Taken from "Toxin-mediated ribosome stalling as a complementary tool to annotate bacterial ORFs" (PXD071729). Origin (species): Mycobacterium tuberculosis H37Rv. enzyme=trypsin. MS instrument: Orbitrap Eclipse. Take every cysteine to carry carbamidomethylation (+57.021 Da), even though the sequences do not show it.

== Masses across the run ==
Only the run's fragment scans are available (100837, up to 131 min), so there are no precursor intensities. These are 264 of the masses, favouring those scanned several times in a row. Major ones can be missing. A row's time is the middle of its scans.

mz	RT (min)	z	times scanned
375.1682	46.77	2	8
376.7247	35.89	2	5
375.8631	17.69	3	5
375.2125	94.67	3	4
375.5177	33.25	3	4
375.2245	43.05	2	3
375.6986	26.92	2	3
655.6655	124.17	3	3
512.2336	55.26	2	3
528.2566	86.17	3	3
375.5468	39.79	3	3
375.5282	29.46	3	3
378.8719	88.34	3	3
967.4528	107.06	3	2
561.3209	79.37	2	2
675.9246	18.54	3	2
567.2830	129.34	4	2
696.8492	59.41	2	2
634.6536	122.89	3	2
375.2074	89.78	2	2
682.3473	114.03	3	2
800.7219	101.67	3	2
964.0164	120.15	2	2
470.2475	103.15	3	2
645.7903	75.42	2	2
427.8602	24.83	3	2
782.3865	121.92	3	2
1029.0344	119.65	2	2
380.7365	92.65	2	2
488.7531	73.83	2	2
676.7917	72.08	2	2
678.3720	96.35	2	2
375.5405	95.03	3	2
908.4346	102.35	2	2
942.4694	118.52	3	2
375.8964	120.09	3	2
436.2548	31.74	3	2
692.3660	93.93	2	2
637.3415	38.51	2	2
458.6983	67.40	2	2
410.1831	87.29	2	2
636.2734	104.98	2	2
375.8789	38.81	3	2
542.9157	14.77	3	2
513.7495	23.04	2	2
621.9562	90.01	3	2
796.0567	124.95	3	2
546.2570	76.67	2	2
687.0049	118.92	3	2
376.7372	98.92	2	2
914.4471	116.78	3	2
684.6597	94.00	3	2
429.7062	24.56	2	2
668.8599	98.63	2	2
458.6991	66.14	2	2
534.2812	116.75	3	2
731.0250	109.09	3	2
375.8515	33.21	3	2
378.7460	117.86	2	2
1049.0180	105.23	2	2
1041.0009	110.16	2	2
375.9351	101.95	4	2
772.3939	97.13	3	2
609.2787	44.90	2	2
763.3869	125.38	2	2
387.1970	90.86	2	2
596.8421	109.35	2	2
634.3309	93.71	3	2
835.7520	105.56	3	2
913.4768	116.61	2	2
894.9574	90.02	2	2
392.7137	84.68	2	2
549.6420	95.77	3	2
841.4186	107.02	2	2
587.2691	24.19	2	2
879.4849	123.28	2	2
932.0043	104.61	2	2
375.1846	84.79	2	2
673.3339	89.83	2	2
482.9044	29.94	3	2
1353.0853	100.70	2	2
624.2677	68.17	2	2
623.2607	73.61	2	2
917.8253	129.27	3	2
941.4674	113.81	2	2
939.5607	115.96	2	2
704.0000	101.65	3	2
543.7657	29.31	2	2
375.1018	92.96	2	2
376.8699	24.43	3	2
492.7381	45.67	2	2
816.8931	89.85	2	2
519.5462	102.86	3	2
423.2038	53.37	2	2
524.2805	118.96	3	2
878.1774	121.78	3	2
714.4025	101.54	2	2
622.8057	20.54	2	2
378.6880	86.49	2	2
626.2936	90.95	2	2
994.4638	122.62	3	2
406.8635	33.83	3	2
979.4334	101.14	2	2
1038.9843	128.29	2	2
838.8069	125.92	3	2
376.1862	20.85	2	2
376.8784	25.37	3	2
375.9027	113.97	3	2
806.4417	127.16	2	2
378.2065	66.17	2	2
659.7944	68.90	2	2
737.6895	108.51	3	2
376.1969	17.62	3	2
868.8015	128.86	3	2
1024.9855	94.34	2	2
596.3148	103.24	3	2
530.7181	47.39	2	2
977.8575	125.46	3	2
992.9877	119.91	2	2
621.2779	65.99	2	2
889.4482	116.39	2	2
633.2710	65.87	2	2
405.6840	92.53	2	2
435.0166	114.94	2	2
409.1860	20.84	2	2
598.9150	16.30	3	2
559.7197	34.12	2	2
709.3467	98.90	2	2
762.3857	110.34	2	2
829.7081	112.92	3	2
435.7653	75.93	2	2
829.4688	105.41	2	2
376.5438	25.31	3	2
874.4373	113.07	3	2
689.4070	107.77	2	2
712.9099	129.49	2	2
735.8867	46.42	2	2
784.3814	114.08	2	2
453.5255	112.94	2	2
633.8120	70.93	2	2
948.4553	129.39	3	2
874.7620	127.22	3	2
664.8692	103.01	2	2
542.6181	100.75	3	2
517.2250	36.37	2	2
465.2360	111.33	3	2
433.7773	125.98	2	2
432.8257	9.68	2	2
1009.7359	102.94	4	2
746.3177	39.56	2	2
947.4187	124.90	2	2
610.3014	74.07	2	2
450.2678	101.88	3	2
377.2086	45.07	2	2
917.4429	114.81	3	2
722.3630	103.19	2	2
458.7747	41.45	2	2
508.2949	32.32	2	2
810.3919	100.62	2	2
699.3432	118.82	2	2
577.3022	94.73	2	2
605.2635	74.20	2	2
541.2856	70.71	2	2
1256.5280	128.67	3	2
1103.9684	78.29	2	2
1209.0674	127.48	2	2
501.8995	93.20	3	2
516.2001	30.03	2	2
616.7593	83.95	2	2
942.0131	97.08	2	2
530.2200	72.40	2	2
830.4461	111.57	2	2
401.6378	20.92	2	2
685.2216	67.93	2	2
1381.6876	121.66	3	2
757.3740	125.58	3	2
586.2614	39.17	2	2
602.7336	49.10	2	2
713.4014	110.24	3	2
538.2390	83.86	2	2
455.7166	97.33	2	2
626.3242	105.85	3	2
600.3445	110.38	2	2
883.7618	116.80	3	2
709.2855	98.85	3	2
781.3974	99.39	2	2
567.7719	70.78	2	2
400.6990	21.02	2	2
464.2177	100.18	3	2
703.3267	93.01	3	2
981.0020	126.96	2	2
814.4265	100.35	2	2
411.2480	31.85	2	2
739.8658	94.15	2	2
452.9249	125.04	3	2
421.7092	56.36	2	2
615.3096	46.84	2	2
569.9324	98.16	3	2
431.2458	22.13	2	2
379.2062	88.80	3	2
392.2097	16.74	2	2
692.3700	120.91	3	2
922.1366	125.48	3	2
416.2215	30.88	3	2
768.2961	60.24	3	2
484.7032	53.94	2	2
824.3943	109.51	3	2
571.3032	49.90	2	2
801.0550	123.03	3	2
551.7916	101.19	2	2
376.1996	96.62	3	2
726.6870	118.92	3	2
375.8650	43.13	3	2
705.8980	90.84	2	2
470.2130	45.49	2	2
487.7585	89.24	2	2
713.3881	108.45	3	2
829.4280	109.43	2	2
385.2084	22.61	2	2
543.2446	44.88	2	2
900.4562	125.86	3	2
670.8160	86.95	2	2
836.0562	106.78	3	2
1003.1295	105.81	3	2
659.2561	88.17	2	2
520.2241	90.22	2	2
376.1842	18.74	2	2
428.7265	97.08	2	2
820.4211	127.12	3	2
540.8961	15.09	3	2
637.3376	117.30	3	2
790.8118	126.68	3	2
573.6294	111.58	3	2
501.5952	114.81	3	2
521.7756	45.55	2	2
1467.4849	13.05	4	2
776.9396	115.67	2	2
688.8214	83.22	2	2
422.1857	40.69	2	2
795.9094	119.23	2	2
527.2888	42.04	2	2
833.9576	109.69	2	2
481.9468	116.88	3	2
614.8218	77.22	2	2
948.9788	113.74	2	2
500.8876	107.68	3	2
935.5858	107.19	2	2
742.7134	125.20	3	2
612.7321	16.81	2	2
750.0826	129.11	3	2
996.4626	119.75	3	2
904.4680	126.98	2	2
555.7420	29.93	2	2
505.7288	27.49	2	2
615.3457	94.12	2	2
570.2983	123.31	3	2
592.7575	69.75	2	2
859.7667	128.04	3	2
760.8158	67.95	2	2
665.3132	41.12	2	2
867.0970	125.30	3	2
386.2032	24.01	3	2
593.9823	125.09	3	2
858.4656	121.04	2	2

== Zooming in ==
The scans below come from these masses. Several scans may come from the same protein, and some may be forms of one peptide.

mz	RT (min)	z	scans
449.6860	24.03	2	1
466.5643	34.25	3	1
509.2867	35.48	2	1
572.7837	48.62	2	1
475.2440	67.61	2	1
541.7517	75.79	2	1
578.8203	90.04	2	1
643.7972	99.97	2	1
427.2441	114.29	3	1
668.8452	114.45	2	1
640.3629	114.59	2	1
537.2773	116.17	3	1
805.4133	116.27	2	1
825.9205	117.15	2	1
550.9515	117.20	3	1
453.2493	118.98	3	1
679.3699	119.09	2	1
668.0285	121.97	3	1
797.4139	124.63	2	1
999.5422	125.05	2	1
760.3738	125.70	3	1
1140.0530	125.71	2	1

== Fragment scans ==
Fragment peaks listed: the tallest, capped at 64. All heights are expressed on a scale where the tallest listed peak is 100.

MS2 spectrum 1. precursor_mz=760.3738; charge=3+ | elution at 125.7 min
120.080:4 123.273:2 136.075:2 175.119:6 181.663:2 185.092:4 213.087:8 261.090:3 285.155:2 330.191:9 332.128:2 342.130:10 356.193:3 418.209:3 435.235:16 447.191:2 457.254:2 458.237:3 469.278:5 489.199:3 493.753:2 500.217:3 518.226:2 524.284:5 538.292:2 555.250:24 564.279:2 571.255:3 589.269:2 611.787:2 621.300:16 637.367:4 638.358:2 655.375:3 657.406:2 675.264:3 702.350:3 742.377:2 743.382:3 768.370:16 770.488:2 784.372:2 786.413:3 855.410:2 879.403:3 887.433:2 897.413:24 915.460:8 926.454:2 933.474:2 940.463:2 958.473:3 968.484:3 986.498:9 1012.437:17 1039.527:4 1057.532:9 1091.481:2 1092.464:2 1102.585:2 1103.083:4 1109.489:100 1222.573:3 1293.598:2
Marked peaks: [(175.119, "y1"), (435.235, "y3"), (564.279, "y4"), (621.300, "y5"), (768.370, "y6"), (897.413, "y7"), (1012.437, "y8"), (1109.489, "y9"), (555.250, "y9^2+"), (1222.573, "y10"), (611.787, "y10^2+"), (1293.598, "y11"), (285.155, "b3"), (356.193, "b4"), (469.278, "b5"), (655.375, "b7"), (786.413, "b8"), (915.460, "b9"), (986.498, "b10"), (1057.532, "b11"), (418.209, "y3-17"), (879.403, "y7-18"), (1091.481, "y9-18"), (1092.464, "y9-17"), (538.292, "b6-18"), (637.367, "b7-18"), (638.358, "b7-17"), (968.484, "b10-18"), (1039.527, "b11-18"), (185.092, "int. PD-28"), (213.087, "int. PD"), (261.090, "int. ME"), (332.128, "int. MEA"), (342.130, "int. PDE"), (447.191, "int. SVME"), (489.199, "int. PDEF"), (675.264, "int. PDEFGE"), (120.080, "imm(F)"), (136.075, "imm(Y)")]
Putative IDs: {"VGQALSVMEAAIPDEFGEPYR": 0.99}
From: Probable conserved ATP-binding protein ABC transporter (Rv3197, O53343)

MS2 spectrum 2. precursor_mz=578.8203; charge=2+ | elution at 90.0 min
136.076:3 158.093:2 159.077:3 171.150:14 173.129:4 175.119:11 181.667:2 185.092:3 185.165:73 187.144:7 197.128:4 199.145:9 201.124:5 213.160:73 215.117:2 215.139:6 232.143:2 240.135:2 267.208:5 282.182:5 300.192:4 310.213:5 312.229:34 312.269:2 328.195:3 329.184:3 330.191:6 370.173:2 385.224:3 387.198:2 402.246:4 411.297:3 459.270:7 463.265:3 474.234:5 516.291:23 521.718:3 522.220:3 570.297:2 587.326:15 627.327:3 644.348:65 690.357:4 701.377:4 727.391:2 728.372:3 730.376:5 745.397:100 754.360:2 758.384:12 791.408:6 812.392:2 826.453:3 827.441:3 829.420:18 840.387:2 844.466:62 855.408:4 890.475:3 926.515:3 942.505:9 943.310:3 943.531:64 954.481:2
Marked peaks: [(175.119, "y1"), (387.198, "y3"), (474.234, "y4"), (587.326, "y5"), (644.348, "y6"), (758.384, "y7"), (829.420, "y8"), (942.505, "y9"), (215.139, "b2"), (158.093, "y1-17"), (370.173, "y3-17"), (812.392, "y8-17"), (197.128, "b2-18"), (310.213, "b3-18"), (187.144, "a2")]
Putative IDs: {"LTIANGLSPDR": 0.99}
From: Polymerase/histidinol phosphatase N-terminal domain-containing protein (Rv3856c, P96221)

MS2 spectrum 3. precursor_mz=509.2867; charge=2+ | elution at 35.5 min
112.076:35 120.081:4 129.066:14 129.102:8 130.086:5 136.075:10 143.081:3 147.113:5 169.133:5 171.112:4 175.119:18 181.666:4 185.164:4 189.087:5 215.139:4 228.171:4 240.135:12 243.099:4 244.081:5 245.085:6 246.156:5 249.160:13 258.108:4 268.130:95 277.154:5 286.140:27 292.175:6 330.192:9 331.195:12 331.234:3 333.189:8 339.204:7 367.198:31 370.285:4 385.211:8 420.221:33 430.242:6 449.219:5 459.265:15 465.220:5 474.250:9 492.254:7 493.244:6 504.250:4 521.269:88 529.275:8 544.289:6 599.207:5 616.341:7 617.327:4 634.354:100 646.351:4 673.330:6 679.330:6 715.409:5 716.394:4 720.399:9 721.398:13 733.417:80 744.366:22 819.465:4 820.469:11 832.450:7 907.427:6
Marked peaks: no assignments
Putative IDs: none found

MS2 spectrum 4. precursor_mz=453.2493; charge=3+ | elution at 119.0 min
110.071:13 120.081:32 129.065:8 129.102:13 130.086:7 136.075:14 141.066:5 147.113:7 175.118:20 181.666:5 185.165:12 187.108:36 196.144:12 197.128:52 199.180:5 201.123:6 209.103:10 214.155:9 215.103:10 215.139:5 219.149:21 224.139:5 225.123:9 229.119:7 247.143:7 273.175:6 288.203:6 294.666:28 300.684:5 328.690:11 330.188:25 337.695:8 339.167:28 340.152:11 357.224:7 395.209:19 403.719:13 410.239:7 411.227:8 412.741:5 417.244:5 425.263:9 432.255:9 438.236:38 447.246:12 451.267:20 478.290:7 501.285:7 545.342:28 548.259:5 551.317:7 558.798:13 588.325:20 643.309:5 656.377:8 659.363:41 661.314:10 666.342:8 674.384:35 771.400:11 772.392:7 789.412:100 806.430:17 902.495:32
Marked peaks: [(147.113, "y1"), (432.255, "y3"), (545.342, "y4"), (273.175, "y4^2+"), (674.384, "y5"), (337.695, "y5^2+"), (789.412, "y6"), (395.209, "y6^2+"), (902.495, "y7"), (501.285, "y8^2+"), (558.798, "y9^2+"), (129.102, "y1-18"), (130.086, "y1-17"), (656.377, "y5-18"), (328.690, "y5-18^2+"), (771.400, "y6-18"), (772.392, "y6-17"), (224.139, "b2-18"), (225.123, "b2-17"), (339.167, "b3-18"), (340.152, "b3-17"), (438.236, "b4-18"), (551.317, "b5-18"), (666.342, "b6-18"), (214.155, "a2"), (447.246, "p-18^3+"), (187.108, "int. DV-28"), (201.123, "int. LD-28"), (215.103, "int. DV"), (229.119, "int. LD")]
Putative IDs: {"QLDVIDELREK": 0.99}
From: Polymerase/histidinol phosphatase N-terminal domain-containing protein (Rv3856c, P96221)

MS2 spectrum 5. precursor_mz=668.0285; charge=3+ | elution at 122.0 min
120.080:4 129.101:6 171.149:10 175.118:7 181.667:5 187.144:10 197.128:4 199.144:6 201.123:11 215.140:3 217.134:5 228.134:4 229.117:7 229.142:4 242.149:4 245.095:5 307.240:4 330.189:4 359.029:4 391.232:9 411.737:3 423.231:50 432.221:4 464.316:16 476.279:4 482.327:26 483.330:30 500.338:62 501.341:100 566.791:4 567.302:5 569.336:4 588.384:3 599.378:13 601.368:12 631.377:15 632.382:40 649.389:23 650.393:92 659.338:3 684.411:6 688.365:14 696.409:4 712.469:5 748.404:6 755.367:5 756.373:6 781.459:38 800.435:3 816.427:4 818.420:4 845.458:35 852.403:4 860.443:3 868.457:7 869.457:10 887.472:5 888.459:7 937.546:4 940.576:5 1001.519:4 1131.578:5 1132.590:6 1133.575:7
Marked peaks: [(175.118, "y1"), (601.368, "y5"), (748.404, "y6"), (845.458, "y7"), (423.231, "y7^2+"), (199.144, "b2"), (569.336, "b5"), (1001.519, "b8"), (781.459, "y7-64"), (391.232, "y7-64^2+"), (937.546, "y9-64"), (171.149, "a2")]
Putative IDs: {"VVIQEW(kyn)IEGVPM(ox)AEIIR": 0.35}
From: Probable conserved ATP-binding protein ABC transporter (Rv3197, O53343), if the peptide is right

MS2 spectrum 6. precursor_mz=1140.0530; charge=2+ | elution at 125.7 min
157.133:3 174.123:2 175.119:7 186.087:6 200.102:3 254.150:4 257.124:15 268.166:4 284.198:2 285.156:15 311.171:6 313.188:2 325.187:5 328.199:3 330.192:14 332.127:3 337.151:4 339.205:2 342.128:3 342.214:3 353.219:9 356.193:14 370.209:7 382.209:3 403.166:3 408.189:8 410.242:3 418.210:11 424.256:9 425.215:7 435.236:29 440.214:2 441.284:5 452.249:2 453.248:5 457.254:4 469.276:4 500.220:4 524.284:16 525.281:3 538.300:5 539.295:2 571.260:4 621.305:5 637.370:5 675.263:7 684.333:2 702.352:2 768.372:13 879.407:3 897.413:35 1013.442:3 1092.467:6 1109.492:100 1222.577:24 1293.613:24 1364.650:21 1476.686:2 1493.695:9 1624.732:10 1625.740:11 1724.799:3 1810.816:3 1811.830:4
The same neutral mass as scan 1, at another charge and at about the same time. Recurring here: scan 1's y1, y3, y5, y6, y7, y9, y10 and y11.
Marked peaks: [(175.119, "y1"), (435.236, "y3"), (621.305, "y5"), (768.372, "y6"), (897.413, "y7"), (1109.492, "y9"), (1222.577, "y10"), (1293.613, "y11"), (1364.650, "y12"), (1493.695, "y13"), (1624.732, "y14"), (285.156, "b3"), (356.193, "b4"), (469.276, "b5"), (418.210, "y3-17"), (879.407, "y7-18"), (1092.467, "y9-17"), (452.249, "b5-17"), (538.300, "b6-18"), (637.370, "b7-18"), (328.199, "a4"), (441.284, "a5"), (186.087, "int. GQ"), (200.102, "int. QA"), (257.124, "int. GQA"), (313.188, "int. QAL"), (332.127, "int. MEA"), (342.128, "int. PDE"), (353.219, "int. AAIP"), (370.209, "int. GQAL"), (403.166, "int. MEAA"), (675.263, "int. PDEFGE"), (1625.740, "y14 isotope")]
Putative IDs: {"VGQALSVMEAAIPDEFGEPYR": 0.99}
From: Probable conserved ATP-binding protein ABC transporter (Rv3197, O53343)

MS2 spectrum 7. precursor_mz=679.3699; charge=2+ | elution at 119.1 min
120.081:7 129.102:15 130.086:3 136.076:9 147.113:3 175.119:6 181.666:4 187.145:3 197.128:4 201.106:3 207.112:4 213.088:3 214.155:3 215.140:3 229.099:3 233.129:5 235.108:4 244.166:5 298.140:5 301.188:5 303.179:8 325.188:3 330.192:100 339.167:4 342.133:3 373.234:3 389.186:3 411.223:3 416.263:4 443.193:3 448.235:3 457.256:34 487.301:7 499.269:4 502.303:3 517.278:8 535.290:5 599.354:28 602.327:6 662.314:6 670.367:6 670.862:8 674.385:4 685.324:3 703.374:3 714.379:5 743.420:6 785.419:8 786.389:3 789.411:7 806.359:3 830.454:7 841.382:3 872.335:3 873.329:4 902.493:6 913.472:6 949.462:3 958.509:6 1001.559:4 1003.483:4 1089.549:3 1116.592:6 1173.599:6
The same neutral mass as scan 4, in a different charge state and at about the same time. Recurring here: scan 4's y1, y5, y6 and y7.
Marked peaks: [(147.113, "y1"), (674.385, "y5"), (789.411, "y6"), (902.493, "y7"), (1001.559, "y8"), (1116.592, "y9"), (129.102, "y1-18"), (130.086, "y1-17"), (339.167, "b3-18"), (214.155, "a2"), (670.367, "p-18^2+"), (670.862, "p-17^2+")]
Putative IDs: {"QLDVIDELREK": 0.90}
From: Polymerase/histidinol phosphatase N-terminal domain-containing protein (Rv3856c, P96221)
Probably mixed in: LTFGFPAEPYQADPEVVR (3+), giving y1 175.119, b2 215.140, y5 599.354, y6 714.379, y7 785.419, y8 913.472

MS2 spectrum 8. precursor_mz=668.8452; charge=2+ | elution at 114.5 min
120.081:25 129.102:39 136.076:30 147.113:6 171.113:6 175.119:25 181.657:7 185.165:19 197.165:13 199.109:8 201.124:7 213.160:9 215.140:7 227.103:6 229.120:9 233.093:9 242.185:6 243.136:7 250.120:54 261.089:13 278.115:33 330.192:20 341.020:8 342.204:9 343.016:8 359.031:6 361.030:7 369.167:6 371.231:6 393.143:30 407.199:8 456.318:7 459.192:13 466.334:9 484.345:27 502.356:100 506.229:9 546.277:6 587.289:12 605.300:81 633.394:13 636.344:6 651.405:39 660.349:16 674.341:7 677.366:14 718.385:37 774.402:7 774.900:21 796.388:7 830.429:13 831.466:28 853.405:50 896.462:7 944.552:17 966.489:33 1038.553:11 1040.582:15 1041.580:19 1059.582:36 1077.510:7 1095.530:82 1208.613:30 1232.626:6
Marked peaks: [(147.113, "y1"), (407.199, "y3"), (605.300, "y5"), (718.385, "y6"), (831.466, "y7"), (944.552, "y8"), (1059.582, "y9"), (278.115, "b2"), (393.143, "b3"), (506.229, "b4"), (129.102, "y1-18"), (587.289, "y5-18"), (1041.580, "y9-18"), (261.089, "b2-17"), (250.120, "a2"), (342.204, "int. DLL"), (459.192, "int. PTME"), (136.076, "imm(Y)")]
Putative IDs: {"NYDLLLPTMEK": 0.99}
From: Probable conserved ATP-binding protein ABC transporter (Rv3197, O53343)

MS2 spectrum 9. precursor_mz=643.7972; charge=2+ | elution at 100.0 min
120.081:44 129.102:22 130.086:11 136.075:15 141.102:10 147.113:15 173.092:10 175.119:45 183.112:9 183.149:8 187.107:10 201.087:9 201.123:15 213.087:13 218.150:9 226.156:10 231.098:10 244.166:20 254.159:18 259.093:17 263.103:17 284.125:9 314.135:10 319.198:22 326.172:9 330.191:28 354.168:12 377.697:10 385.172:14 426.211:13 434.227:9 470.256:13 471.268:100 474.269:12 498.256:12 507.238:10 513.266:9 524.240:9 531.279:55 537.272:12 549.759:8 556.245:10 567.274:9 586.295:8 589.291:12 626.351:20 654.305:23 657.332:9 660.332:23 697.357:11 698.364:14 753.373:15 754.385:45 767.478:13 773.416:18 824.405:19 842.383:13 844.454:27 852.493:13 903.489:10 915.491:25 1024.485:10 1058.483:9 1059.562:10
Marked peaks: [(175.119, "y1"), (507.238, "y4"), (654.305, "y5"), (753.373, "y6"), (824.405, "y7"), (1024.485, "y9"), (263.103, "b2"), (120.081, "imm(F)")]
Putative IDs: {"FDAEAVFTACR": 0.99}
From: Polymerase/histidinol phosphatase N-terminal domain-containing protein (Rv3856c, P96221)
Probably mixed in: EELAALADEVAR (2+), giving b2 259.093, y4 474.269, y5 589.291, y6 660.332, y7 773.416, y8 844.454, y9 915.491

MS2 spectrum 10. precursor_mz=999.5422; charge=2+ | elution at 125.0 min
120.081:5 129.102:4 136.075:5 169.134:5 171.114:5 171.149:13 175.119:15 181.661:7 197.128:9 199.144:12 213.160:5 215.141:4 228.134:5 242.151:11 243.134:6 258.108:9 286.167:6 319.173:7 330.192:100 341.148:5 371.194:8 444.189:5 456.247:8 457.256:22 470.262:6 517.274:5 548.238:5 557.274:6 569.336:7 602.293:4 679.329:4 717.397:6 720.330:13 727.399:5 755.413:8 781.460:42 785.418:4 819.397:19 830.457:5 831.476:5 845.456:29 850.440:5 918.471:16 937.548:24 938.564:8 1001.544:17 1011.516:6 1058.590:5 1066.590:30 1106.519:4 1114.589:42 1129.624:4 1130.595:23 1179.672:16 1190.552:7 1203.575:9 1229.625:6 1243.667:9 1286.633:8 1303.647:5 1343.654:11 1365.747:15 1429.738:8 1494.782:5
Marked peaks: [(175.119, "y1"), (845.456, "y7"), (1001.544, "y9"), (1130.595, "y10"), (1243.667, "y11"), (1429.738, "y12"), (199.144, "b2"), (569.336, "b5"), (755.413, "b6"), (781.460, "y7-64"), (937.548, "y9-64"), (1066.590, "y10-64"), (557.274, "y10-17^2+"), (1179.672, "y11-64"), (1365.747, "y12-64"), (171.149, "a2")]
Putative IDs: {"VVIQEWIEGVPM(ox)AEIIR": 0.90}
From: Probable conserved ATP-binding protein ABC transporter (Rv3197, O53343)
Probably mixed in: AVGIDLGTTNSVVSVLEGGDPVVVANSEGSR (3+), giving b2 171.114, b3 228.134, y3 319.173, b5 456.247, y7 720.330, b8 727.399, y8 819.397, y11 1114.589, y13 1286.633, y14 1343.654

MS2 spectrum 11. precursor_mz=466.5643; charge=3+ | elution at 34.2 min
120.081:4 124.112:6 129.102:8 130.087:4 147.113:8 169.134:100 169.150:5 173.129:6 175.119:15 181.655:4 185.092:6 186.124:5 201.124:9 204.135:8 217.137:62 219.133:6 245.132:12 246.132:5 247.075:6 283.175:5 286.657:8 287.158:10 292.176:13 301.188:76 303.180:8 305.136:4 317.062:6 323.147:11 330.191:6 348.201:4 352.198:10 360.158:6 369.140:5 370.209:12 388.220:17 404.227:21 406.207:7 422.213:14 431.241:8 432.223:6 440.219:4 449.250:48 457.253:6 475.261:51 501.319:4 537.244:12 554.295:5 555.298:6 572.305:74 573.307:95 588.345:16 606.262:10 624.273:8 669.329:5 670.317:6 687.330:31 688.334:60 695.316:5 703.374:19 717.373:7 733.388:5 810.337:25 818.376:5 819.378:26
Marked peaks: [(175.119, "y1"), (303.180, "y2"), (404.227, "y3"), (475.261, "y4"), (588.345, "y5"), (703.374, "y6"), (323.147, "b3"), (422.213, "b4"), (537.244, "b5"), (624.273, "b6"), (695.316, "b7"), (810.337, "b8"), (457.253, "y4-18"), (305.136, "b3-18"), (606.262, "b6-18")]
Putative IDs: {"HGQVDSADLATQR": 0.99}
From: Biotin synthase auxiliary protein (bsaP, P9WLT7)
Probably mixed in: LMDPSSPGK (2+), giving y1 147.113, y2 204.135, b2 245.132, y3 301.188, b3 360.158, y4 388.220, y6 572.305, y7 687.330, y8 818.376

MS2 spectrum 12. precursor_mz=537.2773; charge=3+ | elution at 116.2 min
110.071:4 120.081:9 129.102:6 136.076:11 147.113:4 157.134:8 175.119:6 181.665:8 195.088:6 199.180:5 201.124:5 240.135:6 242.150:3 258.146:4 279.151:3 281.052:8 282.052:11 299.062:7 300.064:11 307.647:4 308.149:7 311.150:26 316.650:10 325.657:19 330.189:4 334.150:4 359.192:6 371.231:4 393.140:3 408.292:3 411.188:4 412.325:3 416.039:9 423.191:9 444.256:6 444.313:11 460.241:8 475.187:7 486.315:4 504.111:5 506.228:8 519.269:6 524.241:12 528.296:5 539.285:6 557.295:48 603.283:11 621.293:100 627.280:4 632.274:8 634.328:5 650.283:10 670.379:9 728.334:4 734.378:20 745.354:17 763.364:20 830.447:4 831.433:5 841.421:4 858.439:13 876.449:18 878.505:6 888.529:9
Marked peaks: [(147.113, "y1"), (423.191, "y3"), (524.241, "y4"), (621.293, "y5"), (311.150, "y5^2+"), (734.378, "y6"), (258.146, "b2"), (650.283, "b5"), (763.364, "b6"), (876.449, "b7"), (129.102, "y1-18"), (359.192, "y3-64"), (460.241, "y4-64"), (506.228, "y4-18"), (557.295, "y5-64"), (603.283, "y5-18"), (279.151, "y5-64^2+"), (670.379, "y6-64"), (240.135, "b2-18"), (632.274, "b5-18"), (745.354, "b6-18"), (858.439, "b7-18"), (393.140, "int. NYD"), (475.187, "int. PTM(ox)E"), (136.076, "imm(Y)")]
Putative IDs: {"EKNYDLLLPTM(ox)EK": 0.99}
From: Probable conserved ATP-binding protein ABC transporter (Rv3197, O53343)

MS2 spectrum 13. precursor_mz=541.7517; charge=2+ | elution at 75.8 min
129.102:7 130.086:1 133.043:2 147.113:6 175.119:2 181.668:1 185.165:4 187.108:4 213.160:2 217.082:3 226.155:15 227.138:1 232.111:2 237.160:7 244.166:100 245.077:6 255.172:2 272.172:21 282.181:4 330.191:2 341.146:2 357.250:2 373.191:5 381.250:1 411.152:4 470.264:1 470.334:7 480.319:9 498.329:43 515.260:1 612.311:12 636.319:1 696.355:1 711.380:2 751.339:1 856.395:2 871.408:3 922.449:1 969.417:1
Marked peaks: [(175.119, "y1"), (636.319, "y6"), (751.339, "y7"), (969.417, "y9")]
Putative IDs: {"LSMDSAAMTR": 0.90}
From: Polymerase/histidinol phosphatase N-terminal domain-containing protein (Rv3856c, P96221)
Probably mixed in: VLCVPAGDPR (2+), giving b2 213.160, y2 272.172, b3 373.191, y5 515.260, y6 612.311, y7 711.380, y8 871.408

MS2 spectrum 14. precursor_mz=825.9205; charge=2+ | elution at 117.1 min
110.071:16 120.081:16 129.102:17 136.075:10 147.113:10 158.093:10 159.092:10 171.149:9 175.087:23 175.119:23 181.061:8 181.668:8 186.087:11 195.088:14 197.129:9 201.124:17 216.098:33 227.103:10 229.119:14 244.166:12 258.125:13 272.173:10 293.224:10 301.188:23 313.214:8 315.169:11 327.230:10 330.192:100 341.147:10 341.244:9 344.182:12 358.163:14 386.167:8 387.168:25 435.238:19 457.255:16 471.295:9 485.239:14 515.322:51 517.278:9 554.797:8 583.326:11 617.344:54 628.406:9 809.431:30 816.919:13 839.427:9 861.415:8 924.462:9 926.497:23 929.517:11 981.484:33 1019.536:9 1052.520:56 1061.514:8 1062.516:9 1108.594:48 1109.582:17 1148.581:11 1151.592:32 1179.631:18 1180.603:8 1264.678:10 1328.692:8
Marked peaks: [(175.119, "y1"), (435.238, "y3"), (809.431, "y7"), (924.462, "y8"), (981.484, "y9"), (1052.520, "y10"), (1151.592, "y11"), (1264.678, "y12"), (258.125, "b2"), (387.168, "b3"), (158.093, "y1-17"), (517.278, "y4-17"), (816.919, "p-18^2+"), (120.081, "imm(F)"), (136.075, "imm(Y)"), (159.092, "imm(W)")]
Putative IDs: {"WAELVAGDGAFVPYR": 0.90}

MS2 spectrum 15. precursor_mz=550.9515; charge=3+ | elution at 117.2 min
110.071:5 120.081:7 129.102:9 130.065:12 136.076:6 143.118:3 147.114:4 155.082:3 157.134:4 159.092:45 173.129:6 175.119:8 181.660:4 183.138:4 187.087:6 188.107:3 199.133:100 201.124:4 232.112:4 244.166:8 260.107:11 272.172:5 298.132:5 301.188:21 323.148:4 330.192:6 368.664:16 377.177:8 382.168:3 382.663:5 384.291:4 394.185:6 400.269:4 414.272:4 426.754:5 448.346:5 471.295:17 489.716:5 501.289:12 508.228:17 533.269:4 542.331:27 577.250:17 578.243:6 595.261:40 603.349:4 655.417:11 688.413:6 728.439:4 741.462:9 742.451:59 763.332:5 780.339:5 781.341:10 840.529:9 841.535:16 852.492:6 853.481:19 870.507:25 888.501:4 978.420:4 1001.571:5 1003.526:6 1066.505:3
Marked peaks: [(147.114, "y1"), (244.166, "y2"), (301.188, "y3"), (414.272, "y4"), (471.295, "y5"), (542.331, "y6"), (655.417, "y7"), (742.451, "y8"), (870.507, "y9"), (323.148, "b3"), (394.185, "b4"), (508.228, "b5"), (595.261, "b6"), (298.132, "b6^2+"), (781.341, "b7"), (129.102, "y1-18"), (852.492, "y9-18"), (853.481, "y9-17"), (426.754, "y9-18^2+"), (577.250, "b6-18"), (763.332, "b7-18"), (382.168, "b7-18^2+"), (382.663, "b7-17^2+"), (978.420, "b9-18"), (489.716, "b9-18^2+"), (155.082, "int. GP"), (173.129, "int. SL-28"), (201.124, "int. SL"), (110.071, "imm(H)"), (159.092, "imm(W)")]
Putative IDs: {"HGQANSWQSLAGIGPK": 0.99}
From: Polymerase/histidinol phosphatase N-terminal domain-containing protein (Rv3856c, P96221)

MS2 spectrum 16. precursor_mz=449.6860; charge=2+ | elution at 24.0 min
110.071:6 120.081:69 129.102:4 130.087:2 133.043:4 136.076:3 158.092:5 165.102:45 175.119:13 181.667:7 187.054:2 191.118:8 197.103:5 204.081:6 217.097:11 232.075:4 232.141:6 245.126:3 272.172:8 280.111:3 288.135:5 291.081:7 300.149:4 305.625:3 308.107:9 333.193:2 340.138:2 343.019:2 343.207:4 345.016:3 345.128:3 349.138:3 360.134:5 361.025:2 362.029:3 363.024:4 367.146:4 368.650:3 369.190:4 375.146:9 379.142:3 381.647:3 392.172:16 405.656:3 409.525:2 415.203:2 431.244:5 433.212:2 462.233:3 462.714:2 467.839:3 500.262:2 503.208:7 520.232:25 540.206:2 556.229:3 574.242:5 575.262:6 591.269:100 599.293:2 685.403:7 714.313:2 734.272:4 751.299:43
Marked peaks: [(175.119, "y1"), (232.141, "y2"), (392.172, "y3"), (520.232, "y4"), (591.269, "y5"), (751.299, "y6"), (308.107, "b2"), (379.142, "b3"), (158.092, "y1-17"), (375.146, "y3-17"), (503.208, "y4-17"), (574.242, "y5-17"), (734.272, "y6-17"), (280.111, "a2"), (204.081, "int. CA-28"), (232.075, "int. CA"), (360.134, "int. CAQ"), (120.081, "imm(F)"), (133.043, "imm(C(cam))")]
Putative IDs: {"FCAQCGR": 0.99}
From: Biotin synthase auxiliary protein (bsaP, P9WLT7)

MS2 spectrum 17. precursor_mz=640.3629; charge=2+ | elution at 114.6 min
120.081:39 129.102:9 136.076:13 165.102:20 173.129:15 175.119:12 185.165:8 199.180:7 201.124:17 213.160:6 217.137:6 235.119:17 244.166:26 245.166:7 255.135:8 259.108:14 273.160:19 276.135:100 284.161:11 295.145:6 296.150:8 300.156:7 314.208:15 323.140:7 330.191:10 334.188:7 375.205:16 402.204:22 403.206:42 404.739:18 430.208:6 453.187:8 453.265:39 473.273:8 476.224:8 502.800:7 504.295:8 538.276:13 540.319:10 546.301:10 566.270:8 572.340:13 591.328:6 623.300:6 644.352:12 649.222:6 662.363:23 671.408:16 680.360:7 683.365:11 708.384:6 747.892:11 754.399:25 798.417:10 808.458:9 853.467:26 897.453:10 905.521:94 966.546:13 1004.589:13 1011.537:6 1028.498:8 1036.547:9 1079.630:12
Marked peaks: [(244.166, "y2"), (473.273, "y5"), (572.340, "y6"), (671.408, "y7"), (404.739, "y8^2+"), (905.521, "y9"), (453.265, "y9^2+"), (1004.589, "y10"), (502.800, "y10^2+"), (276.135, "b2"), (375.205, "b3"), (708.384, "b6"), (129.102, "y1-18"), (259.108, "b2-17"), (235.119, "int. PH"), (334.188, "int. VPH"), (504.295, "int. PHVVA"), (591.328, "int. PHVVAS"), (120.081, "imm(F)")]
Putative IDs: {"FQVPHVVASAPK": 0.99}
From: Probable conserved ATP-binding protein ABC transporter (Rv3197, O53343)
Probably mixed in: TVLIVAHGNSLR (2+), giving y1 175.119, b2 201.124, b3 314.208, y5 546.301, y7 754.399, y8 853.467, y9 966.546, y10 1079.630

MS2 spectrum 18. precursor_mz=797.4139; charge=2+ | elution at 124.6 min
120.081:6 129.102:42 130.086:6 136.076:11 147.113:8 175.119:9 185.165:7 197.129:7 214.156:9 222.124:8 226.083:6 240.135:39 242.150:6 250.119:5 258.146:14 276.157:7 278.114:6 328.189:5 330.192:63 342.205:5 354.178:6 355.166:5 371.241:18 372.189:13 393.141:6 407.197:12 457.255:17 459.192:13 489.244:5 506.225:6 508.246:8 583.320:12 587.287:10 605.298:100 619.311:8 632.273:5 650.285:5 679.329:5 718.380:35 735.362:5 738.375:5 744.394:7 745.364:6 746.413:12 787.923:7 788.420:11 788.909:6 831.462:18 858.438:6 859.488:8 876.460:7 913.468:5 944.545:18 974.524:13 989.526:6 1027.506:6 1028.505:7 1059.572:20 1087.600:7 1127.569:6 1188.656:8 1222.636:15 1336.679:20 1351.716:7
Compared with scan 12, this peptide measures about 16.00 Da lighter. Recurring here: scan 12's b2, b5, b7 and y1. Moved by the same mass: scan 12's y3 to 407.197, y4 to 508.246, y5 to 605.298, y6 to 718.380.
Marked peaks: [(147.113, "y1"), (276.157, "y2"), (407.197, "y3"), (508.246, "y4"), (605.298, "y5"), (718.380, "y6"), (831.462, "y7"), (944.545, "y8"), (1059.572, "y9"), (1222.636, "y10"), (1336.679, "y11"), (258.146, "b2"), (372.189, "b3"), (650.285, "b5"), (876.460, "b7"), (989.526, "b8"), (129.102, "y1-18"), (130.086, "y1-17"), (587.287, "y5-18"), (240.135, "b2-18"), (354.178, "b3-18"), (355.166, "b3-17"), (632.273, "b5-18"), (745.364, "b6-18"), (858.438, "b7-18"), (788.420, "p-18^2+"), (788.909, "p-17^2+"), (250.119, "int. NY-28"), (278.114, "int. NY"), (342.205, "int. DLL"), (393.141, "int. NYD"), (459.192, "int. PTME"), (506.225, "int. NYDL"), (136.076, "imm(Y)")]
Putative IDs: {"EKNYDLLLPTMEK": 0.99}
From: Probable conserved ATP-binding protein ABC transporter (Rv3197, O53343)
Probably mixed in: QLYTLDLGSLVAGSR (2+), giving y1 175.119, b2 242.150, y8 746.413, y10 974.524, y12 1188.656, y13 1351.716

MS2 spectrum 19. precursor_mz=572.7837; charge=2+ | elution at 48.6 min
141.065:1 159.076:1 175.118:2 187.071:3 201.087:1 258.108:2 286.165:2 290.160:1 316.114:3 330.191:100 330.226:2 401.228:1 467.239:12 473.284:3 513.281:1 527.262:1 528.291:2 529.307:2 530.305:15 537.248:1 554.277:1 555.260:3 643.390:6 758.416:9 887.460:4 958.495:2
Marked peaks: [(175.118, "y1"), (473.284, "y5"), (530.305, "y6"), (643.390, "y7"), (758.416, "y8"), (887.460, "y9"), (958.495, "y10"), (187.071, "b2"), (258.108, "b3"), (513.281, "y6-17"), (159.076, "a2"), (316.114, "int. DAE")]
Putative IDs: {"ADAEDLGGGAIR": 0.99}
From: Polymerase/histidinol phosphatase N-terminal domain-containing protein (Rv3856c, P96221)

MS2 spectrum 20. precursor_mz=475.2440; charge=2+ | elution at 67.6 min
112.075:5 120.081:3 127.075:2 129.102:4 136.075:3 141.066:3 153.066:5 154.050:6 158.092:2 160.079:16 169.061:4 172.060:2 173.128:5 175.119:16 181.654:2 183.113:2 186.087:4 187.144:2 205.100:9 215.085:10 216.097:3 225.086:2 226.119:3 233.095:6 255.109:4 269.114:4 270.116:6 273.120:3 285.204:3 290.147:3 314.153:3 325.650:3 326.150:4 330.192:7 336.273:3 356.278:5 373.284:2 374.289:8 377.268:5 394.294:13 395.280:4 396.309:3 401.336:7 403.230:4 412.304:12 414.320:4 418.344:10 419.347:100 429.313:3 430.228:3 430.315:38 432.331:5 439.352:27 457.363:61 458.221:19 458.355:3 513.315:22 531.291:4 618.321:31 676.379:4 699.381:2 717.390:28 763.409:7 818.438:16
Marked peaks: [(175.119, "y1"), (290.147, "y2"), (403.230, "y3"), (531.291, "y4"), (618.321, "y5"), (717.390, "y6"), (818.438, "y7"), (233.095, "b2"), (158.092, "y1-17"), (273.120, "y2-17"), (699.381, "y6-18"), (215.085, "b2-18"), (314.153, "b3-18"), (205.100, "a2")]
Putative IDs: {"MTVSQIDR": 0.99}
From: Probable conserved ATP-binding protein ABC transporter (Rv3197, O53343)

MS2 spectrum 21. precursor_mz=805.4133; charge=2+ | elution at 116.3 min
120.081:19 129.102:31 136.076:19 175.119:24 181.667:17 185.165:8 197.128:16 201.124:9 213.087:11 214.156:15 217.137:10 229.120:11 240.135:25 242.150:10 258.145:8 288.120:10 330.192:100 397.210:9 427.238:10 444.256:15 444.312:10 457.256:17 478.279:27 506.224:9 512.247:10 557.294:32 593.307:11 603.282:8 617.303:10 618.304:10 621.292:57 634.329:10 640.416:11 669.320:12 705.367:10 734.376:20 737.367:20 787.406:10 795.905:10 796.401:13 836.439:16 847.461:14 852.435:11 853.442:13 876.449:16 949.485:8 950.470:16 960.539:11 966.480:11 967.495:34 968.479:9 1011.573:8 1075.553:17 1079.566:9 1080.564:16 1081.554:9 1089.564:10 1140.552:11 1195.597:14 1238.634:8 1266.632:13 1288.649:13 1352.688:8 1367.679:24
Same neutral mass as scan 12, in a different charge state and at about the same time. Recurring here: scan 12's b2, b7, y5 and y6.
Marked peaks: [(621.292, "y5"), (734.376, "y6"), (847.461, "y7"), (960.539, "y8"), (1238.634, "y10"), (1352.688, "y11"), (258.145, "b2"), (876.449, "b7"), (129.102, "y1-18"), (506.224, "y4-18"), (557.294, "y5-64"), (603.282, "y5-18"), (1011.573, "y9-64"), (240.135, "b2-18"), (796.401, "p-18^2+"), (136.076, "imm(Y)")]
Putative IDs: {"EKNYDLLLPTM(ox)EK": 0.99}
From: Probable conserved ATP-binding protein ABC transporter (Rv3197, O53343)

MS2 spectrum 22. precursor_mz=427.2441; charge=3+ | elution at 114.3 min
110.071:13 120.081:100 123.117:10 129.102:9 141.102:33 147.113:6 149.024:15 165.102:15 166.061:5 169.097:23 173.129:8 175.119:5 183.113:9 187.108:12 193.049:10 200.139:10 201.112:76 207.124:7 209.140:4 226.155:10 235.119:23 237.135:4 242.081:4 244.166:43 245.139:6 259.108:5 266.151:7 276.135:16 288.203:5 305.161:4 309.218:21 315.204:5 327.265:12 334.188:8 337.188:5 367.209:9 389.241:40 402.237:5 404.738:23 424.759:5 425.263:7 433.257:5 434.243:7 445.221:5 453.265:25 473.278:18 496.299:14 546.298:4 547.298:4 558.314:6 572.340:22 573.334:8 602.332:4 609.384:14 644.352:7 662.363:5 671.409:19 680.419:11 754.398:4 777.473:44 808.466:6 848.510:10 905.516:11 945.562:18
The same neutral mass as scan 17, at another charge and at about the same time. The peaks in common include that scan's b2, y2, y6, y7, y8^2+, y9 and y9^2+.
Marked peaks: [(147.113, "y1"), (244.166, "y2"), (315.204, "y3"), (402.237, "y4"), (572.340, "y6"), (671.409, "y7"), (808.466, "y8"), (404.738, "y8^2+"), (905.516, "y9"), (453.265, "y9^2+"), (276.135, "b2"), (305.161, "b5^2+"), (129.102, "y1-18"), (226.155, "y2-18"), (259.108, "b2-17"), (334.188, "int. VPH"), (433.257, "int. VPHV"), (110.071, "imm(H)"), (120.081, "imm(F)")]
Putative IDs: {"FQVPHVVASAPK": 0.99}
From: Probable conserved ATP-binding protein ABC transporter (Rv3197, O53343)

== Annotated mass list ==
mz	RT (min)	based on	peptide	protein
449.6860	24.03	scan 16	FCAQCGR	bsaP
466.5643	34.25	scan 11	HGQVDSADLATQR	bsaP
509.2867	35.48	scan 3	unassigned	-
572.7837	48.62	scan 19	ADAEDLGGGAIR	Polymerase/histidinol phosphatase N-terminal domain-containing protein (P96221)
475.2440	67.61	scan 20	MTVSQIDR	Probable conserved ATP-binding protein ABC transporter (O53343)
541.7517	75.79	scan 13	LSMDSAAMTR	Polymerase/histidinol phosphatase N-terminal domain-containing protein (P96221)
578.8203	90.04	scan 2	LTIANGLSPDR	Polymerase/histidinol phosphatase N-terminal domain-containing protein (P96221)
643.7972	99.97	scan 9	FDAEAVFTACR	Polymerase/histidinol phosphatase N-terminal domain-containing protein (P96221)
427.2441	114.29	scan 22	FQVPHVVASAPK	Probable conserved ATP-binding protein ABC transporter (O53343)
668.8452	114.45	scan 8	NYDLLLPTMEK	Probable conserved ATP-binding protein ABC transporter (O53343)
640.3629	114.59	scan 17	FQVPHVVASAPK	Probable conserved ATP-binding protein ABC transporter (O53343)
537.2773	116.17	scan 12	EKNYDLLLPTM(ox)EK	Probable conserved ATP-binding protein ABC transporter (O53343)
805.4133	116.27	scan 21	EKNYDLLLPTM(ox)EK	Probable conserved ATP-binding protein ABC transporter (O53343)
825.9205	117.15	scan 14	WAELVAGDGAFVPYR	-
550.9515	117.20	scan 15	HGQANSWQSLAGIGPK	Polymerase/histidinol phosphatase N-terminal domain-containing protein (P96221)
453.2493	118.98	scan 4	QLDVIDELREK	Polymerase/histidinol phosphatase N-terminal domain-containing protein (P96221)
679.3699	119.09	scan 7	QLDVIDELREK	Polymerase/histidinol phosphatase N-terminal domain-containing protein (P96221)
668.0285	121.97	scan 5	VVIQEW(kyn)IEGVPM(ox)AEIIR (only a guess)	Probable conserved ATP-binding protein ABC transporter (O53343), if the peptide is right
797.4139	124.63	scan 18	EKNYDLLLPTMEK	Probable conserved ATP-binding protein ABC transporter (O53343)
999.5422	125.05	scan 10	VVIQEWIEGVPM(ox)AEIIR	Probable conserved ATP-binding protein ABC transporter (O53343)
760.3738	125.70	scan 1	VGQALSVMEAAIPDEFGEPYR	Probable conserved ATP-binding protein ABC transporter (O53343)
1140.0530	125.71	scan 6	VGQALSVMEAAIPDEFGEPYR	Probable conserved ATP-binding protein ABC transporter (O53343)

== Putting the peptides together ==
- Scans 1, 6, 8, 10, 12, 17, 18, 20, 21 and 22: 6 peptides of Probable conserved ATP-binding protein ABC transporter (Rv3197, O53343). These scans cover residues 73-93, 227-255, 328-340 and 381-388 of its 447 residues. Scan 5 may belong here too.
- Scans 2, 4, 7, 9, 13, 15 and 19: 6 peptides of Polymerase/histidinol phosphatase N-terminal domain-containing protein (Rv3856c, P96221). These scans cover residues 45-60, 82-93, 137-147, 151-161, 202-211 and 245-255 of its 335 residues.
- Scans 11 and 16: 2 peptides of Biotin synthase auxiliary protein (bsaP, P9WLT7). These scans cover residues 43-49 and 67-79 of its 79 residues.